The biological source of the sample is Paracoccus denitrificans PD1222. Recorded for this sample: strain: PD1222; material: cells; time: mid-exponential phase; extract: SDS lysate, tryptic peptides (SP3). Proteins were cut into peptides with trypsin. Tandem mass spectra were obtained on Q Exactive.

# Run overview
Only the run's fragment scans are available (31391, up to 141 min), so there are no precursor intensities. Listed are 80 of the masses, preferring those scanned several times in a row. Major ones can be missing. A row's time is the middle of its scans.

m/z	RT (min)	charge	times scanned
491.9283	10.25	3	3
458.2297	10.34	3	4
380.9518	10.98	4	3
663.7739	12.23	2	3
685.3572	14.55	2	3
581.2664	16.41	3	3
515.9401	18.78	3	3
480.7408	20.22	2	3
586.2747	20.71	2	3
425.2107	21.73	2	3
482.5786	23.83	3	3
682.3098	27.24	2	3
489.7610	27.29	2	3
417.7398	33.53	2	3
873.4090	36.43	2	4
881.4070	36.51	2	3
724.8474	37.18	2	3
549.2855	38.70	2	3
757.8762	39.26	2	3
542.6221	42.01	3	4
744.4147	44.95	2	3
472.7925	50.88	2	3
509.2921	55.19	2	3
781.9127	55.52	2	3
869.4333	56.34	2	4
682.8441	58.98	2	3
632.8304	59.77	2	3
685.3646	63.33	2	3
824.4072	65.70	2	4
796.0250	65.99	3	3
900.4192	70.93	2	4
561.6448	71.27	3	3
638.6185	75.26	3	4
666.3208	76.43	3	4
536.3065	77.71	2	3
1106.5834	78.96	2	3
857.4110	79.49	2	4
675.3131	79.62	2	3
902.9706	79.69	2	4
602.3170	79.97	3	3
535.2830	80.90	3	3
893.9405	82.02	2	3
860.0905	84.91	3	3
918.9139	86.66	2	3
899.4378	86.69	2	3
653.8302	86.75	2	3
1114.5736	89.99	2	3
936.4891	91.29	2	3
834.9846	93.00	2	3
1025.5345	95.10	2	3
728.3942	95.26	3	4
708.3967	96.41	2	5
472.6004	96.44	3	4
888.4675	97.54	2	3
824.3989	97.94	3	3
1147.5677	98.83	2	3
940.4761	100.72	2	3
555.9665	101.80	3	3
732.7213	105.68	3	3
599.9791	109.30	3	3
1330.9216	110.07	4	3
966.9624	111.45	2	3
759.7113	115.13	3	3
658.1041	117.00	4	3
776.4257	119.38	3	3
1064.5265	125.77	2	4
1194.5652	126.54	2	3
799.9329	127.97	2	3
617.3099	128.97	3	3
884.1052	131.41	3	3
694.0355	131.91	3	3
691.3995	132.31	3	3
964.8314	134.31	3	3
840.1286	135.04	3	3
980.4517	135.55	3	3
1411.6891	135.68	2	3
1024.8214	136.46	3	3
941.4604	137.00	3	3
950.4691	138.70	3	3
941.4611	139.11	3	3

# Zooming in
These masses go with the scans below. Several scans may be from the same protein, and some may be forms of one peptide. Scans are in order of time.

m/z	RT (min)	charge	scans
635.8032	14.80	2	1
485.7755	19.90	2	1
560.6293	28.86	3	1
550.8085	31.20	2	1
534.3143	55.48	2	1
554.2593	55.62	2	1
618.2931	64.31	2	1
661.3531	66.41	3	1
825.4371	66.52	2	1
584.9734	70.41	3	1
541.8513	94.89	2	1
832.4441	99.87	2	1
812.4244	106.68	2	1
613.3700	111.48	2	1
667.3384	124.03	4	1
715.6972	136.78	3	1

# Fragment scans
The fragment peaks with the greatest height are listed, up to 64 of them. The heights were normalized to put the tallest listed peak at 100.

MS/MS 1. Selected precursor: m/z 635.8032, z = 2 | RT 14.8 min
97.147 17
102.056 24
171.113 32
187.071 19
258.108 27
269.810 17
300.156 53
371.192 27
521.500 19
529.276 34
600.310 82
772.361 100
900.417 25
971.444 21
Top hit: LGEAQGDAGPAER
Estimated confidence: 99%
Protein: Putative transcriptional regulator, MerR family (Pden_1864, A1B367)
Assignments:
E immonium 102.056
b2 171.113
int. GE 187.071
int. GEA 258.108
b3 300.156
b4 371.192
y5 529.276
y6 600.310
y8 772.361
y9 900.417
y10 971.444

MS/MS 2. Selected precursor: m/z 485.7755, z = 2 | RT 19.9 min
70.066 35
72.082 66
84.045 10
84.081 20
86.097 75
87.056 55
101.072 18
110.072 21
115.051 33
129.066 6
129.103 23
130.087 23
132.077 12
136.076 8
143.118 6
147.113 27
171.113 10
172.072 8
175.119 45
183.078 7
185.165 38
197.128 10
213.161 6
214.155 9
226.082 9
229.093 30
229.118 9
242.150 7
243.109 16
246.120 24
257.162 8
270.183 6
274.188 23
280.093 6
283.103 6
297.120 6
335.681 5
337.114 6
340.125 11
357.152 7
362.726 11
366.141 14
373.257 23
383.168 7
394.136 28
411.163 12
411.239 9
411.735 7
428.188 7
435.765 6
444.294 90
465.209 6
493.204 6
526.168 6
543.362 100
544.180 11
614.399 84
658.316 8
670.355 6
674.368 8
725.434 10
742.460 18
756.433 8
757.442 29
Top hit: GGNQAVAVVR
Estimated confidence: 99%
Protein: PfkB domain protein (Pden_0251, A1AYM1)
Assignments:
V immonium 72.082
Q-NH3 immonium 84.045
a2 87.056
Q immonium 101.072
b2 115.051
int. AV-CO 143.118
int. AV 171.113
int. GN 172.072
y1 175.119
b3 229.093
int. AVA 242.150
int. NQ 243.109
y2-NH3 257.162
int. VAV 270.183
y2 274.188
b4-NH3 340.125
b4 357.152
y3 373.257
b5-NH3 411.163
b5 428.188
y4 444.294
y5 543.362
y6 614.399
y7-NH3 725.434
y7 742.460

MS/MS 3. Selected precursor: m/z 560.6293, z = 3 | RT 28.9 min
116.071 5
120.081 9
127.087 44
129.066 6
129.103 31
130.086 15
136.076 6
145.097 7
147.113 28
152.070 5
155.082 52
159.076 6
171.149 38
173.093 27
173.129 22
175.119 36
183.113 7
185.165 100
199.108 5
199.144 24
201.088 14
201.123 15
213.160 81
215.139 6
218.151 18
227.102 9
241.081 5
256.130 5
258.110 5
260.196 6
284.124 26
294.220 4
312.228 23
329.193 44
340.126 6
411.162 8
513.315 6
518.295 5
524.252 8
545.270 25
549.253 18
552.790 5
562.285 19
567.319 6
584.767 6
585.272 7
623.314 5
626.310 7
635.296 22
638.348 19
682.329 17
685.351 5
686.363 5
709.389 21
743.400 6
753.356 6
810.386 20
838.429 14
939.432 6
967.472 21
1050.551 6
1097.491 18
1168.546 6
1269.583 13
Top hit: IVVVTAGTEGAHSEPGR
Estimated confidence: 99%
Protein: PfkB domain protein (Pden_0251, A1AYM1)
Assignments:
int. PG-CO 127.087
int. AG 129.066
int. TA-CO 145.097
int. PG 155.082
int. GT 159.076
int. VV-CO 171.149
int. TA 173.093
int. VT-CO 173.129
y1 175.119
int. VT-H2O 183.113
a2 185.165
int. EP-CO 199.108
int. VV 199.144
int. VT 201.123
b2 213.160
int. EP 227.102
int. EGA 258.110
int. EPG 284.124
b3-H2O 294.220
b3 312.228
y3 329.193
y5 545.270
y11^2 549.253
y12^2 584.767
y12^2 isotope 585.272
y13^2 635.296
y6 682.329
y7 753.356
y8 810.386
y9 939.432
y11 1097.491
y12 1168.546
y13 1269.583

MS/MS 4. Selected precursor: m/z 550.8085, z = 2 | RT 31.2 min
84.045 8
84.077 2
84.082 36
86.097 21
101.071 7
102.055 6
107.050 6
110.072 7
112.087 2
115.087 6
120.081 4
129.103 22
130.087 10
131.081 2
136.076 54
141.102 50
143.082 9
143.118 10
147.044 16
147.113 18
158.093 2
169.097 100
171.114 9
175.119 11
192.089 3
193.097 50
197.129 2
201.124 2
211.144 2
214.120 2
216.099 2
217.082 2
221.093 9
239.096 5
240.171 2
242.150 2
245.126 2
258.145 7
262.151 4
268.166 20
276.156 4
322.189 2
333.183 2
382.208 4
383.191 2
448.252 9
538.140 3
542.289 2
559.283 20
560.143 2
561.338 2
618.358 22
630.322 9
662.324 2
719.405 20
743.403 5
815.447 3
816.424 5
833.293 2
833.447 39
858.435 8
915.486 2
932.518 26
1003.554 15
Top hit: PAVNTGLSVSR
Estimated confidence: 90%
Assignments:
L/I immonium 86.097
R-NH3 immonium 112.087
a2 141.102
int. AV-CO 143.118
y1-NH3 158.093
b2 169.097
int. AV 171.114
y1 175.119
int. LS 201.124
int. VN 214.120
int. NT 216.099
a3 240.171
y2-NH3 245.126
int. GLS 258.145
y2 262.151
b3 268.166
b4 382.208
y4 448.252
p-NH3^2 542.289
y5 561.338
y6 618.358
y7 719.405
y8-NH3 816.424
y8 833.447
y9-NH3 915.486
y9 932.518
y10 1003.554

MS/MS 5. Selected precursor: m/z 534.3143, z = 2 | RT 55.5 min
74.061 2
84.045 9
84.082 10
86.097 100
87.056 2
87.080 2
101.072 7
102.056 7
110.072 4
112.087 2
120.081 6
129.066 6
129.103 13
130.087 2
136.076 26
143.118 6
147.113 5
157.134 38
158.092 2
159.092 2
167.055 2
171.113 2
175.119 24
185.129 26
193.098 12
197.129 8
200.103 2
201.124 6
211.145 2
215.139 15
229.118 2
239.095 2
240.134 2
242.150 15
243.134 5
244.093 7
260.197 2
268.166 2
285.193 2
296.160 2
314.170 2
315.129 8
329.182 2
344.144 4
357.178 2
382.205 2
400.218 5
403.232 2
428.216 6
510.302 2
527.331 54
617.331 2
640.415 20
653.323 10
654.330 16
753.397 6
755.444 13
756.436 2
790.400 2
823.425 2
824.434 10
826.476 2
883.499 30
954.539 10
Top hit: LAGADIPAAIR
Estimated confidence: 99%
Protein: 2-keto-3-deoxygluconate kinase (Pden_5059, A1BC75)
Assignments:
L/I immonium 86.097
int. AG-CO 101.072
R-NH3 immonium 112.087
int. AG 129.066
a2 157.134
y1-NH3 158.092
y1 175.119
b2 185.129
int. AGA 200.103
int. DI-CO 201.124
int. IP 211.145
int. DI 229.118
int. PAA 240.134
b3 242.150
int. GAD 244.093
int. AGAD 315.129
int. GADI 357.178
a5 400.218
b5 428.216
y5-NH3 510.302
y5 527.331
y6 640.415
y7 755.444
y8 826.476
y9 883.499
y10 954.539

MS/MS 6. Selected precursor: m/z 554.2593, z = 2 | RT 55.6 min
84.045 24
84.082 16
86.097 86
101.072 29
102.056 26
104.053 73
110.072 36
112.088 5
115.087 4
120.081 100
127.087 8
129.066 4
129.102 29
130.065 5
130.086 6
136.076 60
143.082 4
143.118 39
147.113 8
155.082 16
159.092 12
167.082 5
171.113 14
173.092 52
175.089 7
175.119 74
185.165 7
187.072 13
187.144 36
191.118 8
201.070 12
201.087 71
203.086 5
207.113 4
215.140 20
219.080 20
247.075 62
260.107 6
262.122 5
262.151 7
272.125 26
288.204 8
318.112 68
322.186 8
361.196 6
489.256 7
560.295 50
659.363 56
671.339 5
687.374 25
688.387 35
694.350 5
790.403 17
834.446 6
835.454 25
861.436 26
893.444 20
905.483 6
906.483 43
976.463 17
Top hit: MDAMVAQWR
Estimated confidence: 99%
Protein: Transcriptional regulator, TetR family (Pden_1491, A1B247)
Assignments:
Q-NH3 immonium 84.045
Q immonium 101.072
M immonium 104.053
R-NH3 immonium 112.088
W immonium 159.092
y1 175.119
a2 219.080
b2 247.075
b3 318.112
y2 361.196
y3 489.256
y4 560.295
y5 659.363
y6 790.403
y7 861.436
y8 976.463

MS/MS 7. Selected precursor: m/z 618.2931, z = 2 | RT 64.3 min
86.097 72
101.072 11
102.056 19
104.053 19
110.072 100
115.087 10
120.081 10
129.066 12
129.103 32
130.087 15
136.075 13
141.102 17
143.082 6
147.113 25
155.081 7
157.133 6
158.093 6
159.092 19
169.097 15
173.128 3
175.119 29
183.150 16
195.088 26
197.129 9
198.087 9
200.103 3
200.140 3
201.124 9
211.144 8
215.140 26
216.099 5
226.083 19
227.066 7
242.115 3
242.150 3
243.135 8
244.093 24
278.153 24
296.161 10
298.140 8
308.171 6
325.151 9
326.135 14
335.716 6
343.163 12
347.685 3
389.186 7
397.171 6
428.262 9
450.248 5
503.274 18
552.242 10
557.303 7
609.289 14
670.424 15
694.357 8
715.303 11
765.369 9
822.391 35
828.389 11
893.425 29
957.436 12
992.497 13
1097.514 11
Top hit: QDVAGFDAWAR
Estimated confidence: 99%
Protein: Heat shock protein DnaJ domain protein (Pden_1801, A1B304)
Assignments:
a1 101.072
F immonium 120.081
y1-NH3 158.093
W immonium 159.092
y1 175.119
a2 216.099
b2-H2O 226.083
b2-NH3 227.066
b2 244.093
b3-H2O 325.151
b3-NH3 326.135
b3 343.163
b4-NH3 397.171
y4 503.274
p-H2O^2 609.289
b7-H2O 715.303
y6 765.369
y7 822.391
y8 893.425
y9 992.497

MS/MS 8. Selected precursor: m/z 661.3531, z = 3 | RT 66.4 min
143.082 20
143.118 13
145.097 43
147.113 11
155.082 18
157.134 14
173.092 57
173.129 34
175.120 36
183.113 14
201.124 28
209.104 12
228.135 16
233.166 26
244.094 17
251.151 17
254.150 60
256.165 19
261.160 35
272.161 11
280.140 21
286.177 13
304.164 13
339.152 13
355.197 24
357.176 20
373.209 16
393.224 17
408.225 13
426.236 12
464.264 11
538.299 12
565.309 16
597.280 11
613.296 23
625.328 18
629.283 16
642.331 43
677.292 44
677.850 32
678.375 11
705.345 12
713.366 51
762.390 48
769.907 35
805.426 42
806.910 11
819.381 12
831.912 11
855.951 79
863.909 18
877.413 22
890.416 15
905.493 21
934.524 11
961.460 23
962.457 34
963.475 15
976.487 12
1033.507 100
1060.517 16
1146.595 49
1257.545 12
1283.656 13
Top hit: ATVTALAAHLGVDHSSLYR
Estimated confidence: 99%
Protein: Transcriptional regulator, TetR family (Pden_1491, A1B247)
Assignments:
int. AA 143.082
a2 145.097
b2-H2O 155.082
b2 173.092
int. TV-CO 173.129
y1 175.120
int. TV-H2O 183.113
int. TV 201.124
int. AH 209.104
int. HL 251.151
b3-H2O 254.150
int. ALA 256.165
b3 272.161
int. AAH 280.140
int. TAL 286.177
y5-H2O^2 304.164
b4-H2O 355.197
b4 373.209
int. LAAH 393.224
b5-H2O 426.236
y4 538.299
y5 625.328
y11^2 642.331
y12^2 677.850
y13^2 713.366
y6 762.390
y14^2 769.907
y15^2 805.426
y16^2 855.951
y7 877.413
y17^2 905.493
y8 976.487
y9 1033.507
y10 1146.595
y11 1283.656

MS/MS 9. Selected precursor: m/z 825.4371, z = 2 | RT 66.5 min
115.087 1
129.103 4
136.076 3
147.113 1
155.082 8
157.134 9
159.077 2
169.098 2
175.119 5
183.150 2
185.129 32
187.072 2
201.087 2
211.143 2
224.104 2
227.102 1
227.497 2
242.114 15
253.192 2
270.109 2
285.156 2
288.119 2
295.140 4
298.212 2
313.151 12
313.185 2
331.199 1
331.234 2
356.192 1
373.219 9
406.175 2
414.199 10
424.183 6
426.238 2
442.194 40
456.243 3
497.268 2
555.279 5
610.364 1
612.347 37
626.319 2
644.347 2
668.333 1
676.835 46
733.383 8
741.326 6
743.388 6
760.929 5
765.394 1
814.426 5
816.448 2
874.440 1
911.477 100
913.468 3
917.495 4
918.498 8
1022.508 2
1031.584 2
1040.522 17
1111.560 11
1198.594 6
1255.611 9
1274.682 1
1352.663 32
Top hit: LALPGSAEPAMPAAPTR
Estimated confidence: 99%
Protein: Putative transcriptional regulator, MerR family (Pden_1864, A1B367)
Assignments:
int. PG 155.082
a2 157.134
int. SA 159.077
int. PA 169.098
y1 175.119
int. LP-CO 183.150
b2 185.129
int. AE 201.087
int. LP 211.143
int. PGS-H2O 224.104
int. EP 227.102
int. PGS 242.114
b3 298.212
int. PGSA 313.151
y3-NH3 356.192
y3 373.219
int. PGSAE 442.194
y9^2 456.243
y6 612.347
y14^2 676.835
y15^2 733.383
y7 743.388
y8 814.426
y9 911.477
y10-H2O 1022.508
y10 1040.522
y11 1111.560
y12 1198.594
y13 1255.611
y14 1352.663
Looks chimeric with: DATSDQITVDAAEAIK (2+, m/z 824.41): y1 147.113, b2 187.072, b3 288.119, y3 331.234, y8 816.448, y9 917.495

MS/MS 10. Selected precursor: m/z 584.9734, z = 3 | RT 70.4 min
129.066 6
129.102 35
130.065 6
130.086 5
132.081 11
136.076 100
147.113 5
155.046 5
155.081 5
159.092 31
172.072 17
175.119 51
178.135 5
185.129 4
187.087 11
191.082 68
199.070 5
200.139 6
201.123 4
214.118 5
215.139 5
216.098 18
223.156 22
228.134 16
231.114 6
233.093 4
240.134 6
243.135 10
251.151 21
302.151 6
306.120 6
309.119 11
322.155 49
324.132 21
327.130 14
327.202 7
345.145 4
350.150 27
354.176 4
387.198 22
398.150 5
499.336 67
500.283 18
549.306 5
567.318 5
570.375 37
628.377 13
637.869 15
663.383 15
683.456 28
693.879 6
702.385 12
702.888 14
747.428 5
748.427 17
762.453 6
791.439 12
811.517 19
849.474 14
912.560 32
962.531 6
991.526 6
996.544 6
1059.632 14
Top hit: YWESQFTQLAPVKR
Estimated confidence: 99%
Protein: Putative transcriptional regulator, MerR family (Pden_1864, A1B367)
Assignments:
Y immonium 136.076
W immonium 159.092
y1 175.119
int. LA 185.129
int. SQ 216.098
a2 322.155
b2 350.150
y4 499.336
y5 570.375
y11^2 637.869
y6 683.456
y12-NH3^2 693.879
y12^2 702.385
y12^2 isotope 702.888
y7 811.517
y8 912.560
y9 1059.632

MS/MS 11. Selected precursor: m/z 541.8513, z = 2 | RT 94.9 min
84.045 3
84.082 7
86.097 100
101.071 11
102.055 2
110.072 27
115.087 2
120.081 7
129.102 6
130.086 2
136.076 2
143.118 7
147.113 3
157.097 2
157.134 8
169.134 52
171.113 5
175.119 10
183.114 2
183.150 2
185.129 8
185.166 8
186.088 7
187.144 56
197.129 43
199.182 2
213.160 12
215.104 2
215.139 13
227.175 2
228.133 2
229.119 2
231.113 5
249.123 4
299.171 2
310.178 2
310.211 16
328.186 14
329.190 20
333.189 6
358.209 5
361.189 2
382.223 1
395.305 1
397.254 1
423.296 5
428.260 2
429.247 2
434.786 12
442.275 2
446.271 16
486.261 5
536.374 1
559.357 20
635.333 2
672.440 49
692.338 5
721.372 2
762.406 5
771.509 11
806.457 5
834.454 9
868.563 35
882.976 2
Top hit: TLPVLLLSAR
Estimated confidence: 99%
Protein: Response regulator receiver protein (Pden_1786, A1B2Y9)
Assignments:
L/I immonium 86.097
y1 175.119
int. VL-CO 185.166
a2 187.144
b2-H2O 197.129
int. LL-CO 199.182
int. VL 213.160
b2 215.139
int. LL 227.175
int. LPV 310.211
y3 333.189
int. LPVL 423.296
y4-H2O 428.260
y4-NH3 429.247
y8^2 434.786
y4 446.271
y5 559.357
y6 672.440
y7 771.509
y8 868.563

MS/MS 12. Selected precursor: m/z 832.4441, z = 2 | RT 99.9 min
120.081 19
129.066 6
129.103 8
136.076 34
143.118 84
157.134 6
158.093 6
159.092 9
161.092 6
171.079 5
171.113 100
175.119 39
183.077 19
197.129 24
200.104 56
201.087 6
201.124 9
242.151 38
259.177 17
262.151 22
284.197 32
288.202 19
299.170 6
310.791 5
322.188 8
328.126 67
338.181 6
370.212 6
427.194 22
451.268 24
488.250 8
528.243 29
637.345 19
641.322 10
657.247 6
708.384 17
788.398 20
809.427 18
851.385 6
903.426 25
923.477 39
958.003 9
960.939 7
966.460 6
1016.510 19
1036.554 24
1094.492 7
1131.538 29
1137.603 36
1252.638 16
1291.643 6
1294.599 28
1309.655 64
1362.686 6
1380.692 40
Top hit: LGIAGDTLNTAWYLR
Estimated confidence: 99%
Protein: 2-keto-3-deoxygluconate kinase (Pden_5059, A1BC75)
Assignments:
int. AG 129.066
Y immonium 136.076
a2 143.118
y1-NH3 158.093
W immonium 159.092
b2 171.113
y1 175.119
int. GIA 242.151
b3 284.197
y2 288.202
int. GIAG 299.170
y3 451.268
y4 637.345
y5 708.384
y6 809.427
y7 923.477
y8 1036.554
y9 1137.603
y10 1252.638
y11-H2O 1291.643
y11 1309.655
y12-H2O 1362.686
y12 1380.692

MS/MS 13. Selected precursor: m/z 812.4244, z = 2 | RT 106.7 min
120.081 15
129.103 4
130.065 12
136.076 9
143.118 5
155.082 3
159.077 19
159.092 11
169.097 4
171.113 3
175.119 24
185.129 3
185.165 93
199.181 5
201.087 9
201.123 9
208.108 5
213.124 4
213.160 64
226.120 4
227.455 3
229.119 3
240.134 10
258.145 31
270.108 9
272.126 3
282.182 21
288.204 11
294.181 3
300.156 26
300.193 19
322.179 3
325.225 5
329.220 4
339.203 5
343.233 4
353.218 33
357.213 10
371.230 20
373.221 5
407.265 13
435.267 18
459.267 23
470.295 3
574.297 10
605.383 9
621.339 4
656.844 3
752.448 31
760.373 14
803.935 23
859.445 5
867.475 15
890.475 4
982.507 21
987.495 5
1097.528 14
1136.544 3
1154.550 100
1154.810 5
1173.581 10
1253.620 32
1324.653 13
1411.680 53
Top hit: IVSAVGDDDFGLFLR
Estimated confidence: 99%
Protein: PfkB domain protein (Pden_0251, A1AYM1)
Assignments:
F immonium 120.081
int. AV-CO 143.118
int. SA 159.077
int. AV 171.113
y1 175.119
a2 185.165
b2 213.160
int. VSA-H2O 240.134
int. VSA 258.145
int. VGD 272.126
b3-H2O 282.182
y2 288.204
b3 300.193
a4 343.233
b4-H2O 353.218
int. VSAV 357.213
b4 371.230
b5 470.295
y5 605.383
y6 752.448
y7 867.475
y8 982.507
y9 1097.528
y10-H2O 1136.544
y10 1154.550
y11 1253.620
y12 1324.653
y13 1411.680

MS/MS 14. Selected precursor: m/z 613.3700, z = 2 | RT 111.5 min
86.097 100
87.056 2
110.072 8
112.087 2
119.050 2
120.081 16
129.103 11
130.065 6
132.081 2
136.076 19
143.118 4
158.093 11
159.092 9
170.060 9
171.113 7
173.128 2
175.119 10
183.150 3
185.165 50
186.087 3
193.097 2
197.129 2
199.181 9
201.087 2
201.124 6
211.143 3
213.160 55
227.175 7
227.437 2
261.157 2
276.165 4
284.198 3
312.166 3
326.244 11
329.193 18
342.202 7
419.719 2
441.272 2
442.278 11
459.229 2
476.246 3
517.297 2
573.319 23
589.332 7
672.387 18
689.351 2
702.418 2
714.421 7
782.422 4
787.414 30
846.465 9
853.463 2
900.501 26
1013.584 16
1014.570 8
Top hit: LVILDVMLPGR
Estimated confidence: 99%
Protein: Response regulator receiver protein (Pden_1786, A1B2Y9)
Assignments:
L/I immonium 86.097
R-NH3 immonium 112.087
y1-NH3 158.093
y1 175.119
int. LP-CO 183.150
a2 185.165
int. IL-CO 199.181
int. LP 211.143
b2 213.160
int. IL 227.175
y3-NH3 312.166
b3 326.244
y3 329.193
int. ILD 342.202
int. VILD 441.272
y4 442.278
int. LDVM 459.229
y5 573.319
y6 672.387
y7 787.414
y8 900.501
y9 1013.584

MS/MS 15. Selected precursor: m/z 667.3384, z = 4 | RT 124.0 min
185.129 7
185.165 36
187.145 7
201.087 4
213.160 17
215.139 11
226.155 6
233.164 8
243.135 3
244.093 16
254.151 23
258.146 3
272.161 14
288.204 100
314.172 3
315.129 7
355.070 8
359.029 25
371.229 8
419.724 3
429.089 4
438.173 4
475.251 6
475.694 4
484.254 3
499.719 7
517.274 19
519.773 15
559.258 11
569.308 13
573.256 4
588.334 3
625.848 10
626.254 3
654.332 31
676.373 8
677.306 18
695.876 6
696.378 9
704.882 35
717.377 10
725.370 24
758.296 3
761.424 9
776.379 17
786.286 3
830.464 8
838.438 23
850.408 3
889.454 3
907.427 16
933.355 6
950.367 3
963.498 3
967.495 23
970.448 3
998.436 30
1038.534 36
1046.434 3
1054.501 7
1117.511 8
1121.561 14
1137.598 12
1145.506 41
Top hit: LVSTHGAGDC[Carbamidomethyl]FIGTLVAELAHGGDLR
Estimated confidence: 99%
Protein: PfkB domain protein (Pden_0251, A1AYM1)
Assignments:
int. LA 185.129
a2 185.165
int. TL-CO 187.145
int. AE 201.087
b2 213.160
int. TL 215.139
int. EL 243.135
int. AGD 244.093
int. IGT-H2O 254.151
int. IGT 272.161
y2 288.204
int. AEL 314.172
int. GTLV 371.229
y9-H2O^2 475.251
y9^2 484.254
b10^2 499.719
y5 517.274
y10^2 519.773
y11^2 569.308
b11^2 573.256
y12^2 625.848
y6 654.332
y13^2 676.373
y14-H2O^2 695.876
y14-H2O^2 isotope 696.378
y14^2 704.882
y7 725.370
y15^2 761.424
p^3 889.454
y9 967.495
a10 970.448
b10 998.436
y10 1038.534
a11 1117.511
y11 1137.598
b11 1145.506

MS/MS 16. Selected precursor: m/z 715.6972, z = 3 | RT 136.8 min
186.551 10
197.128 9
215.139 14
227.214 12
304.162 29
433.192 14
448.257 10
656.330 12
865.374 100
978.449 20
Top hit: EIEAAAAIADLVLPSFDDER
Estimated confidence: 60%
Protein: 2-keto-3-deoxygluconate kinase (Pden_5059, A1BC75), if the peptide is right
Assignments:
a2 215.139
y2 304.162
y7^2 433.192
b7 656.330
y7 865.374
y8 978.449

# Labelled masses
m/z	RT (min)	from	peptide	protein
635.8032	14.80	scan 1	LGEAQGDAGPAER	Putative transcriptional regulator, MerR family (A1B367)
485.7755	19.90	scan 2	GGNQAVAVVR	PfkB domain protein (A1AYM1)
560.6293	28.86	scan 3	IVVVTAGTEGAHSEPGR	PfkB domain protein (A1AYM1)
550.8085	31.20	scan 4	PAVNTGLSVSR	-
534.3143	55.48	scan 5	LAGADIPAAIR	2-keto-3-deoxygluconate kinase (A1BC75)
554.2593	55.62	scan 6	MDAMVAQWR	Transcriptional regulator, TetR family (A1B247)
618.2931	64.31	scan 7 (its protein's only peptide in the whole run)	QDVAGFDAWAR	Heat shock protein DnaJ domain protein (A1B304) (rests on one peptide)
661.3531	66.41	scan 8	ATVTALAAHLGVDHSSLYR	Transcriptional regulator, TetR family (A1B247)
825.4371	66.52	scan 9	LALPGSAEPAMPAAPTR	Putative transcriptional regulator, MerR family (A1B367)
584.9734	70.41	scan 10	YWESQFTQLAPVKR	Putative transcriptional regulator, MerR family (A1B367)
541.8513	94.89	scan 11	TLPVLLLSAR	Response regulator receiver protein (A1B2Y9)
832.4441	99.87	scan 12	LGIAGDTLNTAWYLR	2-keto-3-deoxygluconate kinase (A1BC75)
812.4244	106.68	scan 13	IVSAVGDDDFGLFLR	PfkB domain protein (A1AYM1)
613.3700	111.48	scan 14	LVILDVMLPGR	Response regulator receiver protein (A1B2Y9)
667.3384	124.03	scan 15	LVSTHGAGDC[Carbamidomethyl]FIGTLVAELAHGGDLR	PfkB domain protein (A1AYM1)
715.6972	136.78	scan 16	EIEAAAAIADLVLPSFDDER (uncertain)	2-keto-3-deoxygluconate kinase (A1BC75), if the peptide is right

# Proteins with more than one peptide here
- Scans 1, 9 and 10: 3 peptides of Putative transcriptional regulator, MerR family (Pden_1864, A1B367). These scans cover residues 27-40, 92-104 and 113-129 of its 201 residues.
- Scans 2, 3, 13 and 15: 4 peptides of PfkB domain protein (Pden_0251, A1AYM1). These scans cover residues 44-53, 60-74, 217-233 and 237-262 of its 280 residues.
- Scans 5 and 12: 2 peptides of 2-keto-3-deoxygluconate kinase (Pden_5059, A1BC75). These scans cover residues 27-41 and 271-281 of its 305 residues. Scan 16 may belong here too.
- Scans 6 and 8: 2 peptides of Transcriptional regulator, TetR family (Pden_1491, A1B247). These scans cover residues 40-58 and 176-184 of its 232 residues.
- Scans 11 and 14: 2 peptides of Response regulator receiver protein (Pden_1786, A1B2Y9). These scans cover residues 51-61 and 78-87 of its 120 residues.